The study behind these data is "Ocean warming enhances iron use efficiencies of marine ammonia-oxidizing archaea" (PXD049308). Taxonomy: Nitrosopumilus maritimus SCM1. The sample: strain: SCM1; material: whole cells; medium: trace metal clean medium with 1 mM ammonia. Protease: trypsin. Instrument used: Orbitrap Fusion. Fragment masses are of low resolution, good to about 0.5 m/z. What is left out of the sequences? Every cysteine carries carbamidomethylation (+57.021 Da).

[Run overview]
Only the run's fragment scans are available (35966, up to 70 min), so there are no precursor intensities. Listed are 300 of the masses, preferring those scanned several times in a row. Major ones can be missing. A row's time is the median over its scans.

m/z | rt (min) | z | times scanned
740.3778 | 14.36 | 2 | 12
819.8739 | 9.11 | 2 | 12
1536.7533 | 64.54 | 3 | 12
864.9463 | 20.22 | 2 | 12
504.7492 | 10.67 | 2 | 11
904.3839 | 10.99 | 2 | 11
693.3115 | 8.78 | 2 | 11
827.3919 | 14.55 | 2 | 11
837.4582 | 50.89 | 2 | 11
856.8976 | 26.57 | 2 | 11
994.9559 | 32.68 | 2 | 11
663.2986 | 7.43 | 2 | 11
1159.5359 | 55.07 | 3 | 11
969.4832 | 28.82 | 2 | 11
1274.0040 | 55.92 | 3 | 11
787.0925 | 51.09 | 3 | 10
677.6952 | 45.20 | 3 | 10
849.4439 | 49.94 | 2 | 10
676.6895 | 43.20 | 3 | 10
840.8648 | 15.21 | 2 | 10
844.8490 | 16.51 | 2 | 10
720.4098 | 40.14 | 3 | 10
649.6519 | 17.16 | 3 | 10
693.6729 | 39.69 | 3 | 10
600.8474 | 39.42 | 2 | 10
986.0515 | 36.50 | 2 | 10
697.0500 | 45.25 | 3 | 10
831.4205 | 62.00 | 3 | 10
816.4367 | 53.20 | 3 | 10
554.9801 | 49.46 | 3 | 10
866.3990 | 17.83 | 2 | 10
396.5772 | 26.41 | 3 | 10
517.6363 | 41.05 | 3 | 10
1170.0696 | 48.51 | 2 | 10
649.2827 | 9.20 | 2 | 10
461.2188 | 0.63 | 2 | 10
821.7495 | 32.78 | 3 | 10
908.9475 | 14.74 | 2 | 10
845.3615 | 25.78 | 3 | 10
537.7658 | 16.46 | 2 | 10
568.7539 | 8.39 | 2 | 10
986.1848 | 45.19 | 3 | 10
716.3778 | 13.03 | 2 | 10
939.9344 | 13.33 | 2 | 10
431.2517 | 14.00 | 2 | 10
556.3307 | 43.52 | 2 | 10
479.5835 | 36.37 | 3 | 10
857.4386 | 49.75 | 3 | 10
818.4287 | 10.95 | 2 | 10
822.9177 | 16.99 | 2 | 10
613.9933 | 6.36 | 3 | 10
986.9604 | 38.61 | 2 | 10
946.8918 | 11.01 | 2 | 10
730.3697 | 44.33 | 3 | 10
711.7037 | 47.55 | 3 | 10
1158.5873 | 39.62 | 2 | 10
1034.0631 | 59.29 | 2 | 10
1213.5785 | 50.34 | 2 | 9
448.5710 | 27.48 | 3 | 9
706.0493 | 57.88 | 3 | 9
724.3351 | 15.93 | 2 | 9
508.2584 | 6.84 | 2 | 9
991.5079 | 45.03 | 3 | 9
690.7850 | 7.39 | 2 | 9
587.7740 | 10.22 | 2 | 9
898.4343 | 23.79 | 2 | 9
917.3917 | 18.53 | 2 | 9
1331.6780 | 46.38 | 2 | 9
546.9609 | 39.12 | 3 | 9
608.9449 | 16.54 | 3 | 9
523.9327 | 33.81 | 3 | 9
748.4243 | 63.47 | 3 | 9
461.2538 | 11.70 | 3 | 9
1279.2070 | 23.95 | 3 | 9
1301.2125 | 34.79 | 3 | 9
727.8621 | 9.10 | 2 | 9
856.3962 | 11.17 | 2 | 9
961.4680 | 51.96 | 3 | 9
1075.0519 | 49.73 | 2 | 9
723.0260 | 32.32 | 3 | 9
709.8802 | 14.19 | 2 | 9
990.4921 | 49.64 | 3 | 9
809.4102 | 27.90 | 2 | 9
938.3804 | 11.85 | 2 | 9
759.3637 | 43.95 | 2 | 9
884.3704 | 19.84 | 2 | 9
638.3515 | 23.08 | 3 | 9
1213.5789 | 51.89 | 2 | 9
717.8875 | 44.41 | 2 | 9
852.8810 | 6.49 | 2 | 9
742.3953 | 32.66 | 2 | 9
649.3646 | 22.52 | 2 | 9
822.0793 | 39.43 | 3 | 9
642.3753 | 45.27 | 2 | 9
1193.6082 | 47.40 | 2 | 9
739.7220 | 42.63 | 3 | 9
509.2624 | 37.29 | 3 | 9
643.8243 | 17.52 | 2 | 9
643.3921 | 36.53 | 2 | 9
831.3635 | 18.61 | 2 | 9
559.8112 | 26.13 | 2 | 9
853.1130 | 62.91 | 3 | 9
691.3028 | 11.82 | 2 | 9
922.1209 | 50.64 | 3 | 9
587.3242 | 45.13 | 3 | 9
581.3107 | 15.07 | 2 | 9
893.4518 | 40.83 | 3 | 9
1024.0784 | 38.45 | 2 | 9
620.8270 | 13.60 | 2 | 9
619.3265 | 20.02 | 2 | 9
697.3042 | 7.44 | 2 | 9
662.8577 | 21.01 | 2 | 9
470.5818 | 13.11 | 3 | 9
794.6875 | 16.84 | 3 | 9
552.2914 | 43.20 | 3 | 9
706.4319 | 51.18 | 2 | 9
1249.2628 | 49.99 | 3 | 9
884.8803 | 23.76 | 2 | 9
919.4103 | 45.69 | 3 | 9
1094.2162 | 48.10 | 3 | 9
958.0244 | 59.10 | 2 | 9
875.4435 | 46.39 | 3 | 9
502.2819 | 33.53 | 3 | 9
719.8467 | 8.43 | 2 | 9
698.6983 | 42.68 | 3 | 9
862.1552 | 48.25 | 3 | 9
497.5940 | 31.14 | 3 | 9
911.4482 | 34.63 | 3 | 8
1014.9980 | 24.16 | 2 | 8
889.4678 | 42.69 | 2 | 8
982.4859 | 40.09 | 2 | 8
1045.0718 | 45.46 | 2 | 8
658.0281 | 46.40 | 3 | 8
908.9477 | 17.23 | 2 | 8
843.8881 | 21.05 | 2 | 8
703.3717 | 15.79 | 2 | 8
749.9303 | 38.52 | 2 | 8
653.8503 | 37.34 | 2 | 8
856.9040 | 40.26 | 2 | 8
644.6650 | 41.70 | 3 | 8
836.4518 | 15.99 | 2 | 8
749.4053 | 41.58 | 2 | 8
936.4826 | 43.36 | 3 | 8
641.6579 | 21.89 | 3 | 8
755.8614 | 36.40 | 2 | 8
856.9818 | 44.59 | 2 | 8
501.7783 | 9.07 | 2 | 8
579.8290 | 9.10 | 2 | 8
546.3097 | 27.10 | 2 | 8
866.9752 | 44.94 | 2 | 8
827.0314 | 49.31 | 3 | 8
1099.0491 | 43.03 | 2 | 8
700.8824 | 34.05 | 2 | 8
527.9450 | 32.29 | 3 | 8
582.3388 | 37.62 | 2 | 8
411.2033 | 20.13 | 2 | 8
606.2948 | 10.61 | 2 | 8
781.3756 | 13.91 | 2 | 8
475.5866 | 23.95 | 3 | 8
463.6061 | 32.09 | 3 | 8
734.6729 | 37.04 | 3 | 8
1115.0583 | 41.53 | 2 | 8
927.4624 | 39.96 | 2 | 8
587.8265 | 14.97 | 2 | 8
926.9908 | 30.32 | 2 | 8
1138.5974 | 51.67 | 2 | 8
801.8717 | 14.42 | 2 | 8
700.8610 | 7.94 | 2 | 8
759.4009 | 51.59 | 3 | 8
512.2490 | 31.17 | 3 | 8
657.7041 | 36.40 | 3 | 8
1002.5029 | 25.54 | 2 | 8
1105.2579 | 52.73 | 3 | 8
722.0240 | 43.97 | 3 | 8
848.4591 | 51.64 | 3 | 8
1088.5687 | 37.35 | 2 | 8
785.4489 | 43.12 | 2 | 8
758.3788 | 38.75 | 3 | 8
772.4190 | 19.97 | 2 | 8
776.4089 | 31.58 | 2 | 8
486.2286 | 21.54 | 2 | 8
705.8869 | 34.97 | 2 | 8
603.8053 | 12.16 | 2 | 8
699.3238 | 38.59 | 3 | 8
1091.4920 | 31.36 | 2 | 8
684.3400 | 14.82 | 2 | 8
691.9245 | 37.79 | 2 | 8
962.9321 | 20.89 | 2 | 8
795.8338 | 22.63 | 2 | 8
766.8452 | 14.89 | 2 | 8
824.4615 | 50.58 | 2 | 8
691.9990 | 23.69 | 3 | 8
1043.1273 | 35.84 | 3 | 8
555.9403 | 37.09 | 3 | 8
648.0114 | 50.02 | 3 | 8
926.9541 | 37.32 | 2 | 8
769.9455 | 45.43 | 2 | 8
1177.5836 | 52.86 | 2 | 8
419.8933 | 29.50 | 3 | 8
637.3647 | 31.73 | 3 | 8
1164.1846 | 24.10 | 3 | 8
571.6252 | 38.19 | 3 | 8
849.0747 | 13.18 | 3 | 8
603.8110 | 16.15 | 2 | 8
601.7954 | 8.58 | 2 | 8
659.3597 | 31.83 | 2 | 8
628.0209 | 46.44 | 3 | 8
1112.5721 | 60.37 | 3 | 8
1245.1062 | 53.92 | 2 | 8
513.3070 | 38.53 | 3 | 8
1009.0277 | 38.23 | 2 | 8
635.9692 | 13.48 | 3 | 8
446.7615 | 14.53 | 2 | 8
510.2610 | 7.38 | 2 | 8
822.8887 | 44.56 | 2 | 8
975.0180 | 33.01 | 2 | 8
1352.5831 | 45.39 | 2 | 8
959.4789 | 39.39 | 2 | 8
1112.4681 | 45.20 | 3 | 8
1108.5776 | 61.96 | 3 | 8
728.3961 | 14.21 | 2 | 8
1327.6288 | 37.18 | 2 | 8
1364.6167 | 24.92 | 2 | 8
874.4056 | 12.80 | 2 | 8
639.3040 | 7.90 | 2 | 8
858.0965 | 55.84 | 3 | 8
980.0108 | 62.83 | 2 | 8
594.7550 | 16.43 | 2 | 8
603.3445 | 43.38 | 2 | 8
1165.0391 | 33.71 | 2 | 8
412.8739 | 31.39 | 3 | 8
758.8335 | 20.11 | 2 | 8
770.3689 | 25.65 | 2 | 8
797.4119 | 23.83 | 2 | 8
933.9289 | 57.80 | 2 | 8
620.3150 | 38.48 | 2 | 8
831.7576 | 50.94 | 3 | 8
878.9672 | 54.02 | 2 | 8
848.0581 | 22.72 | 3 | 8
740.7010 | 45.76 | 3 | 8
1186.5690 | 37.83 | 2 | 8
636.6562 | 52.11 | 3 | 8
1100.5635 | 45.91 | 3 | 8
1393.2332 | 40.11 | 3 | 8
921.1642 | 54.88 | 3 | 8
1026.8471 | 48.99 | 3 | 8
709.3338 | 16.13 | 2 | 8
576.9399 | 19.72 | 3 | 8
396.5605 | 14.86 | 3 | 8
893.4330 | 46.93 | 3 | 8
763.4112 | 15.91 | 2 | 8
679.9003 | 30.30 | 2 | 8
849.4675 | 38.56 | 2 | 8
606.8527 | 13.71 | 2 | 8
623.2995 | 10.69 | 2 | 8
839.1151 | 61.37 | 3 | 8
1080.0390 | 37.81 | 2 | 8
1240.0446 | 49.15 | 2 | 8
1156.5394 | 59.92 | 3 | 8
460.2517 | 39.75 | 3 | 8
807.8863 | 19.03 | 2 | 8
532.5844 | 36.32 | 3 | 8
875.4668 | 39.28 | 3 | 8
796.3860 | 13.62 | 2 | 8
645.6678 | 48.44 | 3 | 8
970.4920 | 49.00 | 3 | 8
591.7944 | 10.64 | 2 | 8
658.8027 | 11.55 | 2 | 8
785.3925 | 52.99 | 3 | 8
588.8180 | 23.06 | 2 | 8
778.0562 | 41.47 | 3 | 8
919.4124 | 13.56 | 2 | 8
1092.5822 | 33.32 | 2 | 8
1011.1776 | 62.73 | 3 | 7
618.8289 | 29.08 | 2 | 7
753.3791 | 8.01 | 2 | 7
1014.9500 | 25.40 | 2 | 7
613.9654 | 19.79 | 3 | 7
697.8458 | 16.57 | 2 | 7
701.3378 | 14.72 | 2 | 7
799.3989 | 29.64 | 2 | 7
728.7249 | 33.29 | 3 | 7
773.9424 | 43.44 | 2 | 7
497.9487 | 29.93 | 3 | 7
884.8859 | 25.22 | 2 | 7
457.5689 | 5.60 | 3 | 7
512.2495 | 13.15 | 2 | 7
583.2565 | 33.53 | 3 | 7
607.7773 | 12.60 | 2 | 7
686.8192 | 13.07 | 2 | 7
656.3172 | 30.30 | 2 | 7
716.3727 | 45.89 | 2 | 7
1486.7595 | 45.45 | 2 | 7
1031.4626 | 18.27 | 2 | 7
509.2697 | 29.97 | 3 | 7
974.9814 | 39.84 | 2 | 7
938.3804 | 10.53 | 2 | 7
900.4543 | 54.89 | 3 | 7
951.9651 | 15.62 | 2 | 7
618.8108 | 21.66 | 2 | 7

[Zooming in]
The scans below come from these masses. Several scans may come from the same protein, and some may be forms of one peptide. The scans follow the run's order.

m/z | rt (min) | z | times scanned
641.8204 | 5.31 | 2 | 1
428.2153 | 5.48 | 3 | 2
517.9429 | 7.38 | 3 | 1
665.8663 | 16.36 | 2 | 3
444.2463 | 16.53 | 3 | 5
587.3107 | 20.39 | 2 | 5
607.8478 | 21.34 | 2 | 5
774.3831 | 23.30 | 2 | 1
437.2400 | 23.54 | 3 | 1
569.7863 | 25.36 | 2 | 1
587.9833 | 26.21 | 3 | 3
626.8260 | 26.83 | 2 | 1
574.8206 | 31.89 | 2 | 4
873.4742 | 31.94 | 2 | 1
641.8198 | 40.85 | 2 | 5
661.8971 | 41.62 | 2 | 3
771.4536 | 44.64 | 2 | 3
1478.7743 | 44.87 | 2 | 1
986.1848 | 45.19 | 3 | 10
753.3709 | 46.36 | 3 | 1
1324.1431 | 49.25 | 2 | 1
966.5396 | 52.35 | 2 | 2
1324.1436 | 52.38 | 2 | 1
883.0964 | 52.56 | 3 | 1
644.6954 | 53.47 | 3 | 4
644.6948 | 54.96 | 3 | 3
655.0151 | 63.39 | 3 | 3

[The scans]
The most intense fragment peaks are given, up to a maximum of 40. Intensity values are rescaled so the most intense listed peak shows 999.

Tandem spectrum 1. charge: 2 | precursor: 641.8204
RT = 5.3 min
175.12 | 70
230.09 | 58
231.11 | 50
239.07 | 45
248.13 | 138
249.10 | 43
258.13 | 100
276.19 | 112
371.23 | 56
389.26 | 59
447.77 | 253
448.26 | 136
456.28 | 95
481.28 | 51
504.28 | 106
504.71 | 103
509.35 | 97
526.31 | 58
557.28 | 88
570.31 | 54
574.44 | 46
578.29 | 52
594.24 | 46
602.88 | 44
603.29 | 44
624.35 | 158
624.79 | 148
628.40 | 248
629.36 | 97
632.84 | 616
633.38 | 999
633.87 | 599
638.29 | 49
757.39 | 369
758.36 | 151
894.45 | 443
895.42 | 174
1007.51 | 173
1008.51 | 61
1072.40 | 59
Interpretation: QFIHEATGHSR
Confidence in the match: 99%
Protein: Malate dehydrogenase (mdh, A9A450)
Interpreted peaks: 175.12 (y1), 248.13 (a2), 258.13 (b2-H2O), 276.19 (b2), 371.23 (b3-H2O), 389.26 (b3), 447.77 (y8(2+)), 456.28 (y4), 504.28 (y9(2+)), 509.35 (b4-NH3), 526.31 (b4), 557.28 (y5), 628.40 (y6), 629.36 (y6+i), 632.84 (precursor-H2O(2+)), 638.29 (b5-NH3), 757.39 (y7), 758.36 (y7+i), 894.45 (y8), 895.42 (y8+i), 1007.51 (y9), 1008.51 (y9+i)

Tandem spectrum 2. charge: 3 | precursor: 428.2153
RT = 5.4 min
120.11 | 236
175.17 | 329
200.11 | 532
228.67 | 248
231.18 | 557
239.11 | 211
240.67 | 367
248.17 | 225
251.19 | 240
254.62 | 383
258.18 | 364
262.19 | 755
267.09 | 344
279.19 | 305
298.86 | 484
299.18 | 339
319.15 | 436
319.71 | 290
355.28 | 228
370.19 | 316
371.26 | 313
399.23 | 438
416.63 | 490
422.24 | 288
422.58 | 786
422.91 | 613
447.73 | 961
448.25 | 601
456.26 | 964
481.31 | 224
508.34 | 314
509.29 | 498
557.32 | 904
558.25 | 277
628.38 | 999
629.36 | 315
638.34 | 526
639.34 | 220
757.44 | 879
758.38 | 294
The same neutral mass as scan 1, at another charge and at about the same time. Shared peaks include scan 1's y1, y4, y5, y6, y7 and y8(2+).
Interpretation: QFIHEATGHSR
Confidence in the match: 99%
Protein: Malate dehydrogenase (mdh, A9A450)
Interpreted peaks: 120.11 (Imm-F), 175.17 (y1), 228.67 (y4(2+)), 248.17 (a2), 258.18 (b2-H2O), 262.19 (y2), 279.19 (y5(2+)), 298.86 (y8(3+)), 399.23 (y3), 422.58 (precursor-H2O(3+)), 447.73 (y8(2+)), 456.26 (y4), 508.34 (b4-H2O), 557.32 (y5), 558.25 (y5+i), 628.38 (y6), 629.36 (y6+i), 757.44 (y7), 758.38 (y7+i)

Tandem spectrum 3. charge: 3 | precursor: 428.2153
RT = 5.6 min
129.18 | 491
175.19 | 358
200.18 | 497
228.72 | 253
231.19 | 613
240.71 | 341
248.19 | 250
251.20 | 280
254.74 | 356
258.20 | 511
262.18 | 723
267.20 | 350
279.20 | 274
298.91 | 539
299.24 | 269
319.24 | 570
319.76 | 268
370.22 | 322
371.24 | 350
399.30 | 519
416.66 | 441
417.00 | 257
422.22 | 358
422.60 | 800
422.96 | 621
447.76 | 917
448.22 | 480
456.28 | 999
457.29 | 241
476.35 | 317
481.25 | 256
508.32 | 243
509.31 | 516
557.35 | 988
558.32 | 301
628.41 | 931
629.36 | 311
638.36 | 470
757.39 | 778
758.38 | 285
The same precursor as scan 2 and at about the same time. Recurring here: scan 2's y4, y4(2+), y5, y5(2+), y6, y7, y8(2+) and y8(3+).
Interpretation: QFIHEATGHSR
Confidence in the match: 99%
Protein: Malate dehydrogenase (mdh, A9A450)
Interpreted peaks: 175.19 (y1), 228.72 (y4(2+)), 248.19 (a2), 258.20 (b2-H2O), 262.18 (y2), 279.20 (y5(2+)), 299.24 (y8(3+)), 399.30 (y3), 422.60 (precursor-H2O(3+)), 447.76 (y8(2+)), 456.28 (y4), 457.29 (y4+i), 508.32 (b4-H2O), 557.35 (y5), 558.32 (y5+i), 628.41 (y6), 629.36 (y6+i), 757.39 (y7), 758.38 (y7+i)

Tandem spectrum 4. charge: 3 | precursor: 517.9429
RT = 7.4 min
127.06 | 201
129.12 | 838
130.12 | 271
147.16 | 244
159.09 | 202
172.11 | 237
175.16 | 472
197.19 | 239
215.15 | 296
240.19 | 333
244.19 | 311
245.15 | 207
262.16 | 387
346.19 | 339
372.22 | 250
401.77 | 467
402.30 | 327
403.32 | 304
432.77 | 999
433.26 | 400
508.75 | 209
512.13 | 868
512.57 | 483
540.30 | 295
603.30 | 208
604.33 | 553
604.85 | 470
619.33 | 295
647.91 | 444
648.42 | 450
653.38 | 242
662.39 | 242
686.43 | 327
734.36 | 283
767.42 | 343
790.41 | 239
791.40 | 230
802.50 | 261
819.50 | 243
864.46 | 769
Interpretation: EKSPAESHAEVIVR
Confidence in the match: 60%
Other contenders: VAIIPSCYDLSSVK (5%); another sequence or form (35%)
More than one peptide fits the precursor and some of the fragments.
Protein: Thioesterase superfamily protein (Nmar_1596, A9A614), if the peptide is right
Interpreted peaks for the first candidate: 175.16 (y1), 512.13 (precursor-H2O(3+)), 604.33 (y11(2+)), 647.91 (y12(2+)), 686.43 (y6)

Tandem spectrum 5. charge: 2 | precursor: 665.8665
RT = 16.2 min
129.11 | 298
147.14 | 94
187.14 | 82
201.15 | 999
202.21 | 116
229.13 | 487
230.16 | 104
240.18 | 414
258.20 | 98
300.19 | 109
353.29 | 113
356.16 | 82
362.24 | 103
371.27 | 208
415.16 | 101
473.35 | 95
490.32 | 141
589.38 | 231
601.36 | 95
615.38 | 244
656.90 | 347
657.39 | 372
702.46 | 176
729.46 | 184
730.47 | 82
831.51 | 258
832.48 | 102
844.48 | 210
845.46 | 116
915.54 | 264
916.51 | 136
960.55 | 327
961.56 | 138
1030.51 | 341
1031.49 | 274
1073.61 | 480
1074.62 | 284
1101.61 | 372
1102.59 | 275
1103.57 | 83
Interpretation: EKLEELVQNTK
Confidence in the match: 99%
Protein: Malate dehydrogenase (mdh, A9A450)
Interpreted peaks: 129.11 (y1-H2O), 147.14 (y1), 240.18 (b2-H2O), 258.20 (b2), 353.29 (b3-H2O), 362.24 (y3), 371.27 (b3), 473.35 (y4-NH3), 490.32 (y4), 589.38 (y5), 601.36 (y10(2+) or a5), 656.90 (precursor-H2O(2+)), 702.46 (y6), 831.51 (y7), 832.48 (y7+i), 960.55 (y8), 961.56 (y8+i), 1073.61 (y9), 1074.62 (y9+i)

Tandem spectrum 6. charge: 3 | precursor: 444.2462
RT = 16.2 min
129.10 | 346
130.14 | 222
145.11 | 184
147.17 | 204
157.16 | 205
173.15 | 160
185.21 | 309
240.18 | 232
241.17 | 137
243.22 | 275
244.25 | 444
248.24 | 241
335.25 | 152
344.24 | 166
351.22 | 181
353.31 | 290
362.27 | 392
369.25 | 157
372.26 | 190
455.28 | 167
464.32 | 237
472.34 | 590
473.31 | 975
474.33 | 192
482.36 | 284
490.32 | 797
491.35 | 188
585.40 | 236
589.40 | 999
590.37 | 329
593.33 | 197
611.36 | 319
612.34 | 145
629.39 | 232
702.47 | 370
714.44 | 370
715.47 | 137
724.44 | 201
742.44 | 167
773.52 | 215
The same neutral mass as scan 5, in a different charge state and at about the same time. Recurring here: that scan's y1, y3, y4, y5 and y6.
Interpretation: EKLEELVQNTK
Confidence in the match: 99%
Protein: Malate dehydrogenase (mdh, A9A450)
Interpreted peaks: 147.17 (y1), 240.18 (b2-H2O), 248.24 (y2), 344.24 (y3-H2O), 353.31 (b3-H2O), 362.27 (y3), 473.31 (y4-NH3), 474.33 (y4-NH3+i), 482.36 (b4-H2O), 490.32 (y4), 491.35 (y4+i), 589.40 (y5), 590.37 (y5+i), 611.36 (b5-H2O), 612.34 (b5-H2O+i), 629.39 (b5), 702.47 (y6), 724.44 (b6-H2O), 742.44 (b6)

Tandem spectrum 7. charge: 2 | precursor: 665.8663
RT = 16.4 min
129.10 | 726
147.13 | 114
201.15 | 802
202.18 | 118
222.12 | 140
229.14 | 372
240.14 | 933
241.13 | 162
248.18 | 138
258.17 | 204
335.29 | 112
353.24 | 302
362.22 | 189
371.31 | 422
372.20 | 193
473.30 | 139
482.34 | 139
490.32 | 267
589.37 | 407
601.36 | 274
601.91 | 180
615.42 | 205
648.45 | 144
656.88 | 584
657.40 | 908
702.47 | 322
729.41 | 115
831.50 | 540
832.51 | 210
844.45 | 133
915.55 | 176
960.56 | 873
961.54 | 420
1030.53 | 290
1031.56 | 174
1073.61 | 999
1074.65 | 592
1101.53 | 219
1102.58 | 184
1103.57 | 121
Same precursor as scan 5 and at about the same time. Recurring here: scan 5's y1, y3, y4, y5, y6, y7, y8 and y9.
Interpretation: EKLEELVQNTK
Confidence in the match: 99%
Protein: Malate dehydrogenase (mdh, A9A450)
Interpreted peaks: 129.10 (y1-H2O), 147.13 (y1), 240.14 (b2-H2O), 248.18 (y2), 258.17 (b2), 353.24 (b3-H2O), 362.22 (y3), 371.31 (b3), 473.30 (y4-NH3), 482.34 (b4-H2O), 490.32 (y4), 589.37 (y5), 601.36 (y10(2+) or a5), 656.88 (precursor-H2O(2+)), 702.47 (y6), 831.50 (y7), 832.51 (y7+i), 960.56 (y8), 961.54 (y8+i), 1073.61 (y9), 1074.65 (y9+i)

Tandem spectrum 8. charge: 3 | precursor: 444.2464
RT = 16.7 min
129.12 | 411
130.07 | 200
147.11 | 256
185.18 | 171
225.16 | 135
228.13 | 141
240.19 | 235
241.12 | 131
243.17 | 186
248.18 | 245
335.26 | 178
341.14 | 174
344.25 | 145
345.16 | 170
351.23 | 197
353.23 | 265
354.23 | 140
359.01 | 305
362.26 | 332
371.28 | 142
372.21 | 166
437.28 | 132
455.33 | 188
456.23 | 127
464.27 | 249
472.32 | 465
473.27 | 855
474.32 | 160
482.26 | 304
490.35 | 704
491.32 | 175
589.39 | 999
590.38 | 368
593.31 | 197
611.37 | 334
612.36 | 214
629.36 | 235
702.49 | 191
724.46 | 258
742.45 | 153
Same precursor as scan 6 and at about the same time. Recurring here: that scan's b5, b6, y1, y2, y3, y4, y5 and y6.
Interpretation: EKLEELVQNTK
Confidence in the match: 99%
Protein: Malate dehydrogenase (mdh, A9A450)
Interpreted peaks: 129.12 (y1-H2O), 147.11 (y1), 240.19 (b2-H2O), 248.18 (y2), 344.25 (y3-H2O), 353.23 (b3-H2O), 362.26 (y3), 371.28 (b3), 473.27 (y4-NH3), 474.32 (y4-NH3+i), 482.26 (b4-H2O), 490.35 (y4), 491.32 (y4+i), 589.39 (y5), 590.38 (y5+i), 611.37 (b5-H2O), 629.36 (b5), 702.49 (y6), 724.46 (b6-H2O), 742.45 (b6)

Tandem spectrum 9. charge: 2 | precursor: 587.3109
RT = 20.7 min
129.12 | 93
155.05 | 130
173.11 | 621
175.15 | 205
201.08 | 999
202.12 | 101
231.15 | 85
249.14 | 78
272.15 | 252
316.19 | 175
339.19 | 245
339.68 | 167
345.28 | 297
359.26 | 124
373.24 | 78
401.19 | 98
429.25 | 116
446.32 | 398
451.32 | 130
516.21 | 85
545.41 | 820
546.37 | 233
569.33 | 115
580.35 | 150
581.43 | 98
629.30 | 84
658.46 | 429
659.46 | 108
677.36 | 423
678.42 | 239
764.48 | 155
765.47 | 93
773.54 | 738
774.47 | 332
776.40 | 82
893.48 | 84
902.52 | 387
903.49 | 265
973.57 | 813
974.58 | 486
Interpretation: AEAEDIVTGIR
Confidence in the match: 99%
Protein: Thioesterase superfamily protein (Nmar_1596, A9A614)
Interpreted peaks: 173.11 (a2), 175.15 (y1), 201.08 (b2), 272.15 (b3), 345.28 (y3), 373.24 (a4), 401.19 (b4), 429.25 (y4-NH3), 446.32 (y4), 516.21 (b5), 545.41 (y5), 546.37 (y5+i), 629.30 (b6), 658.46 (y6), 659.46 (y6+i), 773.54 (y7), 774.47 (y7+i), 902.52 (y8), 903.49 (y8+i), 973.57 (y9), 974.58 (y9+i)

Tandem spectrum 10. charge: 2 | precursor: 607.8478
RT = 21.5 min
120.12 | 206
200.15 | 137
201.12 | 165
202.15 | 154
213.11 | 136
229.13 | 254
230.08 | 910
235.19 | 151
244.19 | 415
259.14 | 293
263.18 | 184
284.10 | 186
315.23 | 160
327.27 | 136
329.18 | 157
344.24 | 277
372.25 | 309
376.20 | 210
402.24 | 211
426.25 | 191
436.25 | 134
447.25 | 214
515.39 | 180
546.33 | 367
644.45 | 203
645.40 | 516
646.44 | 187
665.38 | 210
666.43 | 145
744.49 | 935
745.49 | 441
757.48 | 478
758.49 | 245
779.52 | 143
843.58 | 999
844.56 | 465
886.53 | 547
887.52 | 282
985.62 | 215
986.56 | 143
Interpretation: GSNIVVVVAGSGR
Confidence in the match: 99%
Protein: Malate dehydrogenase (mdh, A9A450)
Interpreted peaks: 259.14 (b3), 344.24 (a4), 372.25 (b4), 376.20 (y4), 447.25 (y5), 546.33 (y6), 645.40 (y7), 646.44 (y7+i), 744.49 (y8), 745.49 (y8+i), 843.58 (y9), 844.56 (y9+i)

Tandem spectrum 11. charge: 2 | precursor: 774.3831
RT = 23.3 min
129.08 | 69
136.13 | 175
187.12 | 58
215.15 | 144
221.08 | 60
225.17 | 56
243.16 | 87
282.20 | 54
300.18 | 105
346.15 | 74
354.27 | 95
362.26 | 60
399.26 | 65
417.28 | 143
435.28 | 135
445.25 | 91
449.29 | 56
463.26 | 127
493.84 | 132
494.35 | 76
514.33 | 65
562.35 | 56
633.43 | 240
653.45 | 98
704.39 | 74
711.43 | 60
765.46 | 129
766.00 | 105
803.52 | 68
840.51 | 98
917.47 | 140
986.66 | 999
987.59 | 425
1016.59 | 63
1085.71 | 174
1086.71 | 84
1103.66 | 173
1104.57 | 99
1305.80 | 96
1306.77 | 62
Interpretation: ETDVSVNVNIDGTGK
Confidence in the match: 99%
Protein: Imidazoleglycerol-phosphate dehydratase (hisB, A9A5X3)
Interpreted peaks: 129.08 (y1-H2O), 187.12 (y2-NH3), 346.15 (b3), 362.26 (y4), 417.28 (a4), 445.25 (b4), 514.33 (b5-H2O), 704.39 (y7), 765.46 (precursor-H2O(2+)), 803.52 (y8), 917.47 (y9), 1016.59 (y10), 1085.71 (y11-H2O), 1086.71 (y11-H2O+i), 1103.66 (y11), 1104.57 (y11+i)

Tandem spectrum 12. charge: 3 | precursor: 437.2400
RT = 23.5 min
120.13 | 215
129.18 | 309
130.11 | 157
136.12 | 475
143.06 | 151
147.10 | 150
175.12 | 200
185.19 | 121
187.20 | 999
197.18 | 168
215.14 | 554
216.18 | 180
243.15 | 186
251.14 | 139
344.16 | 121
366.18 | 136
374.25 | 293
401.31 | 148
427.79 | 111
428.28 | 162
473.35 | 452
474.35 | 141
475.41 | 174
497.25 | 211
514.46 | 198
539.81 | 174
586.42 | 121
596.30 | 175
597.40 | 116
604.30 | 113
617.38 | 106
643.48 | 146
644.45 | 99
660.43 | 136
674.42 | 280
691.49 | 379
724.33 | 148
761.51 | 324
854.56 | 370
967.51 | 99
Interpretation: HIDMVAGIVAQR
Confidence in the match: 99%
Protein: Thioesterase superfamily protein (Nmar_1596, A9A614)
Interpreted peaks: 175.12 (y1), 251.14 (b2), 366.18 (b3), 374.25 (y3), 473.35 (y4), 474.35 (y4+i), 497.25 (b4), 586.42 (y5), 596.30 (b5), 643.48 (y6), 724.33 (b7)

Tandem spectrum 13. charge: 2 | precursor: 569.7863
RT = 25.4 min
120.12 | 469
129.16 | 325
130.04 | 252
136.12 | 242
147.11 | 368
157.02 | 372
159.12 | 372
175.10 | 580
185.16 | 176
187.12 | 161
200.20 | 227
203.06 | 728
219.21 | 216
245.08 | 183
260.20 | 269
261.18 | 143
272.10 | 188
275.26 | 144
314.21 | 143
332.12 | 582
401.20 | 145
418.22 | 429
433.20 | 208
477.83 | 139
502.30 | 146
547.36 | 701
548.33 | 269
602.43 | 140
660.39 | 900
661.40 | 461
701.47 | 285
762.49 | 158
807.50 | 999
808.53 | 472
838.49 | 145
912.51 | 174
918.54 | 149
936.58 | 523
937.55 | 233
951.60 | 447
Interpretation: SDEFLESAIK
Confidence in the match: 99%
Protein: tRNA (guanine(37)-N(1))-methyltransferase (Nmar_0294, A9A406)
Interpreted peaks: 120.12 (Imm-F), 129.16 (y1-H2O), 147.11 (y1), 175.10 (a2), 185.16 (b2-H2O), 203.06 (b2), 260.20 (y2), 314.21 (y3-NH3 or b3-H2O), 332.12 (b3), 401.20 (y4-NH3), 418.22 (y4), 547.36 (y5), 548.33 (y5+i), 660.39 (y6), 661.40 (y6+i), 807.50 (y7), 808.53 (y7+i), 918.54 (y8-H2O), 936.58 (y8), 937.55 (y8+i)

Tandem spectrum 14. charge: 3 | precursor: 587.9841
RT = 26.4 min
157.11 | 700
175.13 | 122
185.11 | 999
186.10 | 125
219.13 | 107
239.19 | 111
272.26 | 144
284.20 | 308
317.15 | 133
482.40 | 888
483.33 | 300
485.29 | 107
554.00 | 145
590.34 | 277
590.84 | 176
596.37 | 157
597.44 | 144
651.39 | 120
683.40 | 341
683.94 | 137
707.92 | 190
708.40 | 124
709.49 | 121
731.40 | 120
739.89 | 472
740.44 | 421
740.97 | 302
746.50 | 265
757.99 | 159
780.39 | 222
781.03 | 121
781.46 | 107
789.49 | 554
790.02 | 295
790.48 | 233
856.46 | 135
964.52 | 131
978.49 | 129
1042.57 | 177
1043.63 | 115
Interpretation: ALVIGEHGENM(ox)LPLPR
Confidence in the match: 99%
Protein: Malate dehydrogenase (mdh, A9A450)
Interpreted peaks: 157.11 (a2 or y1-H2O), 175.13 (y1), 185.11 (b2), 272.26 (y2), 284.20 (b3), 482.40 (y4), 483.33 (y4+i), 590.34 (y10(2+)), 683.40 (y12(2+)), 739.89 (y13(2+)), 780.39 (y14-H2O(2+)), 789.49 (y14(2+)), 856.46 (y7), 1042.57 (y9), 1043.63 (y9+i)

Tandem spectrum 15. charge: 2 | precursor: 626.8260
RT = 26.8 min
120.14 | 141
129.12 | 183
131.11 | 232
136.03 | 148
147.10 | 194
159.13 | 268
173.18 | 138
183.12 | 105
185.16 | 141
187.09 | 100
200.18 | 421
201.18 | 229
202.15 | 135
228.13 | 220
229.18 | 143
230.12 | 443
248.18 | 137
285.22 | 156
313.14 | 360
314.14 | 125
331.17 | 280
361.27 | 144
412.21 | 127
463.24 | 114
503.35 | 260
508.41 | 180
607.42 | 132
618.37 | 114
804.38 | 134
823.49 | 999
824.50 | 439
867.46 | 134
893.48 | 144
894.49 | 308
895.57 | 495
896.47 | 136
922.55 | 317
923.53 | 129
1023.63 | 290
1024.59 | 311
Interpretation: DNTVSEVFLTK
Confidence in the match: 99%
Protein: Mov34/MPN/PAD-1 family protein (Nmar_1227, A9A1E4)
Interpreted peaks: 120.14 (Imm-F), 129.12 (y1-H2O), 147.10 (y1), 230.12 (b2), 248.18 (y2), 313.14 (b3-H2O), 331.17 (b3), 361.27 (y3), 412.21 (b4-H2O), 508.41 (y4), 607.42 (y5), 823.49 (y7), 824.50 (y7+i), 922.55 (y8), 923.53 (y8+i), 1023.63 (y9)

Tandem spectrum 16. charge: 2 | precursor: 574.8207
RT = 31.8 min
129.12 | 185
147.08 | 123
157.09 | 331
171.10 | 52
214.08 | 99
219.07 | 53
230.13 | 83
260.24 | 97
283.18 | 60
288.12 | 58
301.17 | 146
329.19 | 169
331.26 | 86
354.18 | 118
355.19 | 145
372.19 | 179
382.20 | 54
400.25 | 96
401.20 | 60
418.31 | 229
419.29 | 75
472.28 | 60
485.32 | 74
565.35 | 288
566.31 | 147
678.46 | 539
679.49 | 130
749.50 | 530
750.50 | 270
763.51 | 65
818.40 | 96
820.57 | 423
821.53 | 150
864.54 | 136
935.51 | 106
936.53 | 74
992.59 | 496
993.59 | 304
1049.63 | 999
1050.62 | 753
Interpretation: VGGDAALFSALK
Confidence in the match: 99%
Protein: Malate dehydrogenase (mdh, A9A450)
Interpreted peaks: 129.12 (a2 or y1-H2O), 147.08 (y1), 157.09 (b2), 214.08 (b3), 260.24 (y2), 301.17 (a4), 329.19 (b4), 331.26 (y3), 372.19 (a5), 382.20 (b5-H2O), 400.25 (b5), 418.31 (y4), 419.29 (y4+i), 565.35 (y5), 678.46 (y6), 679.49 (y6+i), 749.50 (y7), 750.50 (y7+i), 818.40 (b9), 820.57 (y8), 821.53 (y8+i), 935.51 (y9), 936.53 (y9+i), 992.59 (y10), 993.59 (y10+i), 1049.63 (y11), 1050.62 (y11+i)

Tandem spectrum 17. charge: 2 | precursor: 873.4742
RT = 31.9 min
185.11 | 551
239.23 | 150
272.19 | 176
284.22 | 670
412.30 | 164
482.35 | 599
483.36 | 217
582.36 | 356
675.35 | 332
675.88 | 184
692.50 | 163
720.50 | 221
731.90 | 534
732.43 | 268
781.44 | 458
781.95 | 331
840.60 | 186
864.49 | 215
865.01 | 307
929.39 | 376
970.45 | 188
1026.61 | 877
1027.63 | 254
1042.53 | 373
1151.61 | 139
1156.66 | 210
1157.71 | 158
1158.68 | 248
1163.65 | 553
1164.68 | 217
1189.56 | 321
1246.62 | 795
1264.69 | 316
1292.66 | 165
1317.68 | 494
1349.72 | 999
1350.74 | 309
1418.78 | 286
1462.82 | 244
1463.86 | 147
Relative to scan 14, this peptide measures about 16.00 Da lighter. Recurring here: scan 14's b2, b3, y2 and y4. Moved by the same mass, divided by the ion's charge: scan 14's y7 to 840.60, y9 to 1026.61, y10(2+) to 582.36, y12(2+) to 675.35, y13(2+) to 731.90.
Interpretation: ALVIGEHGENMLPLPR
Confidence in the match: 99%
Protein: Malate dehydrogenase (mdh, A9A450)
Interpreted peaks: 185.11 (b2), 272.19 (y2), 284.22 (b3), 482.35 (y4), 483.36 (y4+i), 582.36 (y10(2+)), 675.35 (y12(2+)), 692.50 (a7), 720.50 (b7), 731.90 (y13(2+)), 781.44 (y14(2+)), 840.60 (y7), 864.49 (precursor-H2O(2+)), 1026.61 (y9), 1027.63 (y9+i), 1151.61 (b11), 1163.65 (y10), 1164.68 (y10+i), 1246.62 (b12-H2O), 1264.69 (b12), 1292.66 (y11), 1349.72 (y12), 1350.74 (y12+i), 1462.82 (y13), 1463.86 (y13+i)

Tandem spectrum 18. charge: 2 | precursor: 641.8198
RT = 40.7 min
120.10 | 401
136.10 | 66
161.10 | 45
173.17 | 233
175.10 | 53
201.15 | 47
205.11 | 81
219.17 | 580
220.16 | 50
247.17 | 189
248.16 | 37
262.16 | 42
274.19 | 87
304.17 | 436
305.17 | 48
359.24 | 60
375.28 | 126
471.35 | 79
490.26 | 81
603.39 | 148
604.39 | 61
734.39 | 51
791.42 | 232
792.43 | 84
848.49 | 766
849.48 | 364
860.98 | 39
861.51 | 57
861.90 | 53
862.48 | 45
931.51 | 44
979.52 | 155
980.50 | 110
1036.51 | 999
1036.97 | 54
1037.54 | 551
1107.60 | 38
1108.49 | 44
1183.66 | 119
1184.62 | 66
Interpretation: VFGMGGMLDLSR
Confidence in the match: 99%
Protein: Malate dehydrogenase (mdh, A9A450)
Interpreted peaks: 120.10 (Imm-F), 175.10 (y1), 219.17 (a2), 247.17 (b2), 262.16 (y2), 304.17 (b3), 375.28 (y3), 490.26 (y4), 603.39 (y5), 604.39 (y5+i), 734.39 (y6), 791.42 (y7), 792.43 (y7+i), 848.49 (y8), 849.48 (y8+i), 979.52 (y9), 980.50 (y9+i), 1036.51 (y10), 1108.49 (b11), 1183.66 (y11), 1184.62 (y11+i)

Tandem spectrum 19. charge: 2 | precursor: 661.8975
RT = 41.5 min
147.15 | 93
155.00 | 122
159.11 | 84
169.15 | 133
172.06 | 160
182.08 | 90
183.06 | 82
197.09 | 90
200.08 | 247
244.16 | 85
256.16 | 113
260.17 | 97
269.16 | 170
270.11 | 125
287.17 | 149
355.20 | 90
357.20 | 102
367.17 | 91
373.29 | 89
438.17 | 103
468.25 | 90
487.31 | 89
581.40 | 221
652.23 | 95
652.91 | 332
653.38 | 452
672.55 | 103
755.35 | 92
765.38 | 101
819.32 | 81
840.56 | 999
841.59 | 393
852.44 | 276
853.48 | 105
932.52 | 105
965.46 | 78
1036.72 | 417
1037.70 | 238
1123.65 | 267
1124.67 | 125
Interpretation: QASPVPAWIILK
Confidence in the match: 99%
Protein: Large ribosomal subunit protein eL39 (rpl39e, A9A1I1)
Interpreted peaks: 147.15 (y1), 159.11 (Imm-W), 172.06 (a2), 182.08 (b2-H2O), 200.08 (b2), 260.17 (y2), 269.16 (b3-H2O), 287.17 (b3), 355.20 (y3-H2O), 367.17 (b4-NH3), 373.29 (y3), 653.38 (precursor-H2O(2+)), 672.55 (y5), 840.56 (y7), 841.59 (y7+i), 932.52 (b9-H2O), 1036.72 (y9), 1037.70 (y9+i), 1123.65 (y10), 1124.67 (y10+i)

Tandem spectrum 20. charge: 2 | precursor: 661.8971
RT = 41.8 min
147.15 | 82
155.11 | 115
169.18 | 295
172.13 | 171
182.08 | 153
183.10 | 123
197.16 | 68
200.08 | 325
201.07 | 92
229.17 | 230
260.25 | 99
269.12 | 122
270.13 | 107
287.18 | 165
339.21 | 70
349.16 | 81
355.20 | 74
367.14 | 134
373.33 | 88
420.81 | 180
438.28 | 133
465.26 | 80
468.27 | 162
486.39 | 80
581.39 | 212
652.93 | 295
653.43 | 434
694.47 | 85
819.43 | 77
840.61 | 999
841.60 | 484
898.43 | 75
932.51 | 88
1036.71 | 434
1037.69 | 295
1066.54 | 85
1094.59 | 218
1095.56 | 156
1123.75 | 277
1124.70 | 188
The same precursor as scan 19 and at about the same time. The peaks in common include scan 19's b2, b3, y1, y2, y3, y7, y9 and y10.
Interpretation: QASPVPAWIILK
Confidence in the match: 99%
Protein: Large ribosomal subunit protein eL39 (rpl39e, A9A1I1)
Interpreted peaks: 147.15 (y1), 172.13 (a2), 182.08 (b2-H2O), 200.08 (b2), 260.25 (y2), 269.12 (b3-H2O), 287.18 (b3), 355.20 (y3-H2O), 367.14 (b4-NH3), 373.33 (y3), 420.81 (y7(2+)), 465.26 (b5-H2O), 486.39 (y4), 652.93 (precursor-H2O(2+)), 819.43 (b8-H2O), 840.61 (y7), 841.60 (y7+i), 932.51 (b9-H2O), 1036.71 (y9), 1037.69 (y9+i), 1123.75 (y10), 1124.70 (y10+i)

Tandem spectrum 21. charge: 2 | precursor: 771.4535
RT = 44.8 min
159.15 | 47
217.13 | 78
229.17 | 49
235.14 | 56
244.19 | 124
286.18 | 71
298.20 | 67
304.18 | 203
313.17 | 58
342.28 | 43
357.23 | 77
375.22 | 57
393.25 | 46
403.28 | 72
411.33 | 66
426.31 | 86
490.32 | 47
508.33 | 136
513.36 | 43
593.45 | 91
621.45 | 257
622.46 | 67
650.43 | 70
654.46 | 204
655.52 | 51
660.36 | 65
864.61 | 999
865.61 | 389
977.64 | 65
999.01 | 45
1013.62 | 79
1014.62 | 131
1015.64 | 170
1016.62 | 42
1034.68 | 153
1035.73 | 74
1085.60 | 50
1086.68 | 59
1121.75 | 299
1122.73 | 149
Interpretation: FSSVSGIPLPSLLPK
Confidence in the match: 99%
Protein: Malate dehydrogenase (mdh, A9A450)
Interpreted peaks: 217.13 (b2-H2O), 235.14 (b2), 244.19 (y2), 304.18 (b3-H2O), 357.23 (y3), 393.25 (a4), 403.28 (b4-H2O), 490.32 (b5-H2O), 508.33 (b5), 650.43 (a7), 654.46 (y6), 655.52 (y6+i), 660.36 (b7-H2O), 864.61 (y8), 865.61 (y8+i), 977.64 (y9), 1034.68 (y10), 1035.73 (y10+i), 1121.75 (y11), 1122.73 (y11+i)

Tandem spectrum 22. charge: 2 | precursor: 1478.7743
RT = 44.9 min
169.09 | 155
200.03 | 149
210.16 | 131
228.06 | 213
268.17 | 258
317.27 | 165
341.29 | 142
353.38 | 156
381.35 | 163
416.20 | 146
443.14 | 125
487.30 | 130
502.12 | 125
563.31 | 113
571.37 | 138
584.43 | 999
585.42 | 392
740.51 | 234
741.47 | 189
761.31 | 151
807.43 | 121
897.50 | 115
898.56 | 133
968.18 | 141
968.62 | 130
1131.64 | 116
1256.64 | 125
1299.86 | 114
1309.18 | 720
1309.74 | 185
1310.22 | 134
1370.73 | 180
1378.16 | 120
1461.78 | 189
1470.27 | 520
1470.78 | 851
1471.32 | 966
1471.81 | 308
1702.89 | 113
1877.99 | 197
Interpretation: QVIPVATYLDGEYDHSDVTIGVPAVIGK
Confidence in the match: 90%
Protein: Malate dehydrogenase (mdh, A9A450)
Interpreted peaks: 200.03 (a2), 210.16 (b2-H2O), 228.06 (b2), 317.27 (y3), 341.29 (b3), 416.20 (y4), 487.30 (y5), 584.43 (y6), 585.42 (y6+i), 740.51 (y8), 968.62 (b9-NH3), 1299.86 (y25-H2O(2+))

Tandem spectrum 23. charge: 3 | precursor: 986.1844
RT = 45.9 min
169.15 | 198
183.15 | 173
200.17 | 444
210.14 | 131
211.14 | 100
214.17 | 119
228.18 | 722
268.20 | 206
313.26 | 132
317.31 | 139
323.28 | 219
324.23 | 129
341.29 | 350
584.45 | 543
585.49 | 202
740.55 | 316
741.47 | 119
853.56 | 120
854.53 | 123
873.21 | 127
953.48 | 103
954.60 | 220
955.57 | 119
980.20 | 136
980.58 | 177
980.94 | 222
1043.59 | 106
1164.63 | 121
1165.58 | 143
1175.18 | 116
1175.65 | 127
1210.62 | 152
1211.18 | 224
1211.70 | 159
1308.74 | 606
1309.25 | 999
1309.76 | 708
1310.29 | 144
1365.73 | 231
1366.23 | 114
Same neutral mass as scan 22, in a different charge state. Shared peaks include that scan's b2, b3, y3, y6 and y8.
Interpretation: QVIPVATYLDGEYDHSDVTIGVPAVIGK
Confidence in the match: 90%
Protein: Malate dehydrogenase (mdh, A9A450)
Interpreted peaks: 200.17 (a2), 210.14 (b2-H2O), 228.18 (b2), 313.26 (a3), 317.31 (y3), 323.28 (b3-H2O), 341.29 (b3), 584.45 (y6), 585.49 (y6+i), 740.55 (y8), 741.47 (y8+i), 853.56 (y9), 854.53 (b8-H2O), 873.21 (y25(3+)), 954.60 (y10), 955.57 (y10+i), 980.58 (precursor-H2O(3+)), 1175.18 (y22(2+)), 1210.62 (y23(2+)), 1308.74 (y25(2+))

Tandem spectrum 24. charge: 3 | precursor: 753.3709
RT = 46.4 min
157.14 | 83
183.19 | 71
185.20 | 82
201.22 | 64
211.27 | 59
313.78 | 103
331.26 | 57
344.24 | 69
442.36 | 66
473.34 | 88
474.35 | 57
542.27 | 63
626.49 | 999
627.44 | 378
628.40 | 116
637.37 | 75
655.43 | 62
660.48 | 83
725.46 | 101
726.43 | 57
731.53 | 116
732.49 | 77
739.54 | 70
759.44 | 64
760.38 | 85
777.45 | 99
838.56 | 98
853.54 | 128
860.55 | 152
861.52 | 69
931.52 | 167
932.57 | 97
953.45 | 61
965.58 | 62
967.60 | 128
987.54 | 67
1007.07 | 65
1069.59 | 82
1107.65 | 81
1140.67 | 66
Interpretation: FSYASVPMDESLAEASVDLVK
Confidence in the match: 90%
Protein: Imidazoleglycerol-phosphate dehydratase (hisB, A9A5X3)
Interpreted peaks: 637.37 (b6-H2O), 655.43 (b6), 660.48 (y6), 731.53 (y7), 860.55 (y8), 861.52 (y8+i), 931.52 (y9), 932.57 (y9+i), 1007.07 (b19(2+))

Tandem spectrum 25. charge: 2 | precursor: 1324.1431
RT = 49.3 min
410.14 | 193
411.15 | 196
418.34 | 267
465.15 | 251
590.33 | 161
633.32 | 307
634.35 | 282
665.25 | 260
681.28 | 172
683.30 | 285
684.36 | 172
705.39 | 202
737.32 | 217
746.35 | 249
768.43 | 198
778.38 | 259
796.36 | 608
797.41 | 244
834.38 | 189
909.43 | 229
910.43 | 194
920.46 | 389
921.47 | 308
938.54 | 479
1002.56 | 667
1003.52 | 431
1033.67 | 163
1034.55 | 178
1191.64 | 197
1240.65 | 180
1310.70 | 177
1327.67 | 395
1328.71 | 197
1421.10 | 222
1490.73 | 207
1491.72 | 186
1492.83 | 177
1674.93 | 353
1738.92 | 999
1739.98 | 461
Interpretation: YADDSMIIPVTNPLDPM(ox)AYITYK
Confidence in the match: 90%
Protein: Malate dehydrogenase (mdh, A9A450)
Interpreted peaks: 411.15 (y3), 465.15 (b4), 665.25 (b6-H2O), 683.30 (b6), 768.43 (a7), 778.38 (b7-H2O), 796.36 (b7), 797.41 (b7+i), 909.43 (b8), 1002.56 (y8), 1003.52 (y8+i), 1310.70 (y11-NH3), 1327.67 (y11), 1328.71 (y11+i), 1738.92 (y15), 1739.98 (y15+i)

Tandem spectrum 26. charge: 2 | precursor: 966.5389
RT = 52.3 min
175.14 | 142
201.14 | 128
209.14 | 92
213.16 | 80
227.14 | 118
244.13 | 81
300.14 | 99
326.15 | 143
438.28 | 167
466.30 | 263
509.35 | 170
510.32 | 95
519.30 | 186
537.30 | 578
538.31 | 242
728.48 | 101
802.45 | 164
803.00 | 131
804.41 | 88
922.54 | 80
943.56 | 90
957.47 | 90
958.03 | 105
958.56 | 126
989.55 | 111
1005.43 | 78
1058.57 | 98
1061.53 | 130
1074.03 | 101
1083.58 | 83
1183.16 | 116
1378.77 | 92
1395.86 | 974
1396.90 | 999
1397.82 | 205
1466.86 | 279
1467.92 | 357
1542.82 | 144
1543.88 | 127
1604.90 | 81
Interpretation: GATVHAPGNAISAIVEAVVR
Confidence in the match: 90%
Protein: Malate dehydrogenase (mdh, A9A450)
Interpreted peaks: 175.14 (y1), 213.16 (b3-NH3), 438.28 (a5), 466.30 (b5), 509.35 (a6), 519.30 (b6-H2O), 537.30 (b6), 538.31 (b6+i), 802.45 (y16(2+)), 943.56 (y9), 957.47 (precursor-H2O(2+)), 989.55 (b11), 1058.57 (b12-H2O), 1378.77 (y14-NH3), 1395.86 (y14), 1396.90 (y14+i), 1466.86 (y15), 1542.82 (b17-NH3), 1543.88 (b17-NH3+i)

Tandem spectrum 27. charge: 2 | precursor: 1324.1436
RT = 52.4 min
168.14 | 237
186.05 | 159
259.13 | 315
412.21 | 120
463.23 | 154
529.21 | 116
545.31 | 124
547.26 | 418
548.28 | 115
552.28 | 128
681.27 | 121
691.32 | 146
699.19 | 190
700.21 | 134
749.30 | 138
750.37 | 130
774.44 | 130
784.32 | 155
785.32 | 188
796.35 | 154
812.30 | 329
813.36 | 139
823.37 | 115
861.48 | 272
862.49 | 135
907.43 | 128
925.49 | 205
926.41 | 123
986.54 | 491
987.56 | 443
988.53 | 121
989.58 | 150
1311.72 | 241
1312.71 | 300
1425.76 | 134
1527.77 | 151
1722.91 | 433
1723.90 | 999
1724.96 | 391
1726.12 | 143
Interpretation: YADDSM(ox)IIPVTNPLDPMAYITYK
Confidence in the match: 90%
Protein: Malate dehydrogenase (mdh, A9A450)
Interpreted peaks: 552.28 (b5), 681.27 (b6-H2O), 699.19 (b6), 784.32 (a7), 812.30 (b7), 813.36 (b7+i), 907.43 (b8-H2O), 925.49 (b8), 926.41 (b8+i), 986.54 (y8), 1311.72 (y11), 1425.76 (y12), 1722.91 (y15)

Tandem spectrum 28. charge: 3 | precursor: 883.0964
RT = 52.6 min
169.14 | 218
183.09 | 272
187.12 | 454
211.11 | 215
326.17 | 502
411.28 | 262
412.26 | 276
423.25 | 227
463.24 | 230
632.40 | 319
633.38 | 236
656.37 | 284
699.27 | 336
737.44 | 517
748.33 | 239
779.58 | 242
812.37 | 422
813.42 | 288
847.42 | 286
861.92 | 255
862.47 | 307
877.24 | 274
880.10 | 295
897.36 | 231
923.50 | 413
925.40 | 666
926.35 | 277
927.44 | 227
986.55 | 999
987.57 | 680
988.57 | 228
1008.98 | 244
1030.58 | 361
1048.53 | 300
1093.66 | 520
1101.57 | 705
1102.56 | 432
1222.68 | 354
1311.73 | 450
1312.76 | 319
Same neutral mass as scan 27, in a different charge state and at about the same time. Recurring here: scan 27's b6, b7, b8, y8 and y11.
Interpretation: YADDSM(ox)IIPVTNPLDPMAYITYK
Confidence in the match: 90%
Protein: Malate dehydrogenase (mdh, A9A450)
Interpreted peaks: 411.28 (y3), 463.24 (b8(2+)), 656.37 (y11(2+)), 699.27 (b6), 812.37 (b7), 861.92 (y15(2+)), 877.24 (precursor-H2O(3+)), 880.10 (b16(2+)), 897.36 (a8), 925.40 (b8), 926.35 (b8+i), 986.55 (y8), 987.57 (y8+i), 1048.53 (y18(2+)), 1101.57 (y9), 1102.56 (y9+i), 1222.68 (b11), 1311.73 (y11), 1312.76 (y11+i)

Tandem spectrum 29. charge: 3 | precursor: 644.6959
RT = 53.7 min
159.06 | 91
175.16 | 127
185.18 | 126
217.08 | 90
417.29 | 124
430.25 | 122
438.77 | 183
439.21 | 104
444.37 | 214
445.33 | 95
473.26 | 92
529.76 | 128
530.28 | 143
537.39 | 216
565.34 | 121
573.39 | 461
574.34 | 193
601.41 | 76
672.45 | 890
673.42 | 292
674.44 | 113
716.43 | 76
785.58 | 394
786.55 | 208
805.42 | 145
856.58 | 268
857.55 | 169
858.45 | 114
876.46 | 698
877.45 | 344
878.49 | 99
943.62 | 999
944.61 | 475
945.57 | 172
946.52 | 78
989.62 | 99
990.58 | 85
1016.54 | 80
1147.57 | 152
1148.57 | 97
The same neutral mass as scan 26, in a different charge state. Shared peaks include scan 26's b6, b11, y1 and y9.
Interpretation: GATVHAPGNAISAIVEAVVR
Confidence in the match: 99%
Protein: Malate dehydrogenase (mdh, A9A450)
Interpreted peaks: 175.16 (y1), 438.77 (b10(2+)), 444.37 (y4), 537.39 (b6), 565.34 (b13-H2O(2+)), 573.39 (y5), 672.45 (y6), 785.58 (y7), 786.55 (y7+i), 805.42 (b9), 856.58 (y8), 857.55 (y8+i), 876.46 (b10), 877.45 (b10+i), 943.62 (y9), 944.61 (y9+i), 989.62 (b11), 1147.57 (b13), 1148.57 (b13+i)

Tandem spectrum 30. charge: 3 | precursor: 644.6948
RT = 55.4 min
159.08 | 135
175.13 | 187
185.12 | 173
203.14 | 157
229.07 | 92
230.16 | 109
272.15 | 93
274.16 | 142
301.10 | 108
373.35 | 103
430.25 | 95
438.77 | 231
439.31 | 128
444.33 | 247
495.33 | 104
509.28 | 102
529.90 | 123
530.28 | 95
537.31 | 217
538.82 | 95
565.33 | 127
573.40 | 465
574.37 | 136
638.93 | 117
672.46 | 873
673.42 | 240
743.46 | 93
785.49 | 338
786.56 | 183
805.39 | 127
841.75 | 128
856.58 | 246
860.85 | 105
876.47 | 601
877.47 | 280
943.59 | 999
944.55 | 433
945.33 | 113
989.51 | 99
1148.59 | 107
The same neutral mass as scan 26, at another charge, but 3 min later. The peaks in common include that scan's b6, b11, y1 and y9.
Interpretation: GATVHAPGNAISAIVEAVVR
Confidence in the match: 99%
Protein: Malate dehydrogenase (mdh, A9A450)
Interpreted peaks: 175.13 (y1), 230.16 (b3), 274.16 (y2), 373.35 (y3), 438.77 (b10(2+)), 444.33 (y4), 495.33 (b11(2+)), 509.28 (a6), 537.31 (b6), 538.82 (b12(2+)), 565.33 (b13-H2O(2+)), 573.40 (y5), 638.93 (precursor-H2O(3+)), 672.46 (y6), 785.49 (y7), 786.56 (y7+i), 805.39 (b9), 856.58 (y8), 876.47 (b10), 877.47 (b10+i), 943.59 (y9), 944.55 (y9+i), 989.51 (b11)

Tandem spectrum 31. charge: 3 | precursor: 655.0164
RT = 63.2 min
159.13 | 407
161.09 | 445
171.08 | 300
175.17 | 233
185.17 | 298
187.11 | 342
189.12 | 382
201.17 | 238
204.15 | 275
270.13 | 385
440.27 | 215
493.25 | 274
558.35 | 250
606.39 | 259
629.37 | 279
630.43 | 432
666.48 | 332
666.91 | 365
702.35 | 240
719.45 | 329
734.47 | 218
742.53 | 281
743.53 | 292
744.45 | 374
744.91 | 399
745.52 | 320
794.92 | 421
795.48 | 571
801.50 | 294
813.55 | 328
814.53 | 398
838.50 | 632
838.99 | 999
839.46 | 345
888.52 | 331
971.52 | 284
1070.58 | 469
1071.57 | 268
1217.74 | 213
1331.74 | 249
Interpretation: TSVSTGVNFVDHLIAAFGK
Confidence in the match: 99%
Protein: Imidazoleglycerol-phosphate dehydratase (hisB, A9A5X3)
Interpreted peaks: 161.09 (a2), 171.08 (b2-H2O), 189.12 (b2), 204.15 (y2), 270.13 (b3-H2O), 493.25 (y5), 606.39 (y6), 666.48 (y12(2+)), 702.35 (y7-NH3), 719.45 (y7), 744.45 (y14(2+)), 794.92 (y15(2+)), 838.50 (y16(2+) or y8-H2O), 971.52 (y9), 1070.58 (y10), 1071.57 (y10+i), 1217.74 (y11), 1331.74 (y12)

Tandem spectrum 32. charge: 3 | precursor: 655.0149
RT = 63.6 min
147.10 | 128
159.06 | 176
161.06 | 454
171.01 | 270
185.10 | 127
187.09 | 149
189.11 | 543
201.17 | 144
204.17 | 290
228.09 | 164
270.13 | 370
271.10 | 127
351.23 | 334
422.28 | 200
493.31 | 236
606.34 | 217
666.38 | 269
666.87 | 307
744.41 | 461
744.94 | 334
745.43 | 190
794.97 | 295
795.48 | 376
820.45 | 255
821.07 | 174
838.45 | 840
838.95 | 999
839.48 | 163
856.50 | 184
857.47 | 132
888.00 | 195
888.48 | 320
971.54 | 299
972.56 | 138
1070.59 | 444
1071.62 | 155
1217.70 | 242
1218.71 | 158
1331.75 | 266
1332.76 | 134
Same precursor as scan 31 and at about the same time. The peaks in common include scan 31's y6, y9, y10, y11, y12, y12(2+), y14(2+) and y15(2+).
Interpretation: TSVSTGVNFVDHLIAAFGK
Confidence in the match: 99%
Protein: Imidazoleglycerol-phosphate dehydratase (hisB, A9A5X3)
Interpreted peaks: 147.10 (y1), 161.06 (a2), 171.01 (b2-H2O), 187.09 (y2-NH3), 189.11 (b2), 204.17 (y2), 270.13 (b3-H2O), 351.23 (y3), 422.28 (y4), 493.31 (y5), 606.34 (y6), 666.38 (y12(2+)), 744.41 (y14(2+)), 794.97 (y15(2+)), 838.45 (y16(2+)), 856.50 (y8), 888.48 (y17(2+)), 971.54 (y9), 972.56 (y9+i), 1070.59 (y10), 1071.62 (y10+i), 1217.70 (y11), 1218.71 (y11+i), 1331.75 (y12), 1332.76 (y12+i)

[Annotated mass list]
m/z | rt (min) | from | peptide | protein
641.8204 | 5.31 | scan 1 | QFIHEATGHSR | mdh
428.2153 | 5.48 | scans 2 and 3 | QFIHEATGHSR | mdh
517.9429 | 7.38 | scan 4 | EKSPAESHAEVIVR (uncertain) | Thioesterase superfamily protein (A9A614), if the peptide is right
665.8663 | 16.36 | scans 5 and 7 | EKLEELVQNTK | mdh
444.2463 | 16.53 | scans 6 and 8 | EKLEELVQNTK | mdh
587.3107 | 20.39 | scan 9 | AEAEDIVTGIR | Thioesterase superfamily protein (A9A614)
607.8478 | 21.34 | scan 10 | GSNIVVVVAGSGR | mdh
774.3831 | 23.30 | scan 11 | ETDVSVNVNIDGTGK | hisB
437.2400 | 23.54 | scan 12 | HIDMVAGIVAQR | Thioesterase superfamily protein (A9A614)
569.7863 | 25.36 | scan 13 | SDEFLESAIK | tRNA (guanine(37)-N(1))-methyltransferase (A9A406)
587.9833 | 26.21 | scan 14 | ALVIGEHGENM(ox)LPLPR | mdh
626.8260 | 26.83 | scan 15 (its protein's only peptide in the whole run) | DNTVSEVFLTK | Mov34/MPN/PAD-1 family protein (A9A1E4) (rests on one peptide)
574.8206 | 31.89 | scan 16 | VGGDAALFSALK | mdh
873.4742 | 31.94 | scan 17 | ALVIGEHGENMLPLPR | mdh
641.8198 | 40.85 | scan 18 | VFGMGGMLDLSR | mdh
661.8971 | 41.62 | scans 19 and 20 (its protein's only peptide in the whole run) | QASPVPAWIILK | rpl39e (rests on one peptide)
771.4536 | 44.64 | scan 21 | FSSVSGIPLPSLLPK | mdh
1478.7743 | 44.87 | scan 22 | QVIPVATYLDGEYDHSDVTIGVPAVIGK | mdh
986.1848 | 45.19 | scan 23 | QVIPVATYLDGEYDHSDVTIGVPAVIGK | mdh
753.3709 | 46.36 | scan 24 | FSYASVPMDESLAEASVDLVK | hisB
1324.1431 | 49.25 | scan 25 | YADDSMIIPVTNPLDPM(ox)AYITYK | mdh
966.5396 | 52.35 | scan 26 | GATVHAPGNAISAIVEAVVR | mdh
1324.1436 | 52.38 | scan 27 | YADDSM(ox)IIPVTNPLDPMAYITYK | mdh
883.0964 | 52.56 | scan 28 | YADDSM(ox)IIPVTNPLDPMAYITYK | mdh
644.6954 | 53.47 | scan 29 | GATVHAPGNAISAIVEAVVR | mdh
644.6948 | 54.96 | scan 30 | GATVHAPGNAISAIVEAVVR | mdh
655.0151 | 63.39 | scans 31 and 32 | TSVSTGVNFVDHLIAAFGK | hisB

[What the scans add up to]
- Scans 1, 2, 3, 5, 6, 7, 8, 10, 14, 16, 17, 18, 21, 22, 23, 25, 26, 27, 28, 29 and 30: 10 peptides of Malate dehydrogenase (mdh, A9A450). These scans cover residues 10-21, 68-80, 107-129, 138-149, 152-162, 167-208, 219-238 and 242-269 of its 304 residues.
- Scans 9 and 12: 2 peptides of Thioesterase superfamily protein (Nmar_1596, A9A614). These scans cover residues 42-53 and 99-109 of its 161 residues. Scan 4 may belong here too.
- Scans 11, 24, 31 and 32: 3 peptides of Imidazoleglycerol-phosphate dehydratase (hisB, A9A5X3). These scans cover residues 14-47 and 92-112 of its 195 residues.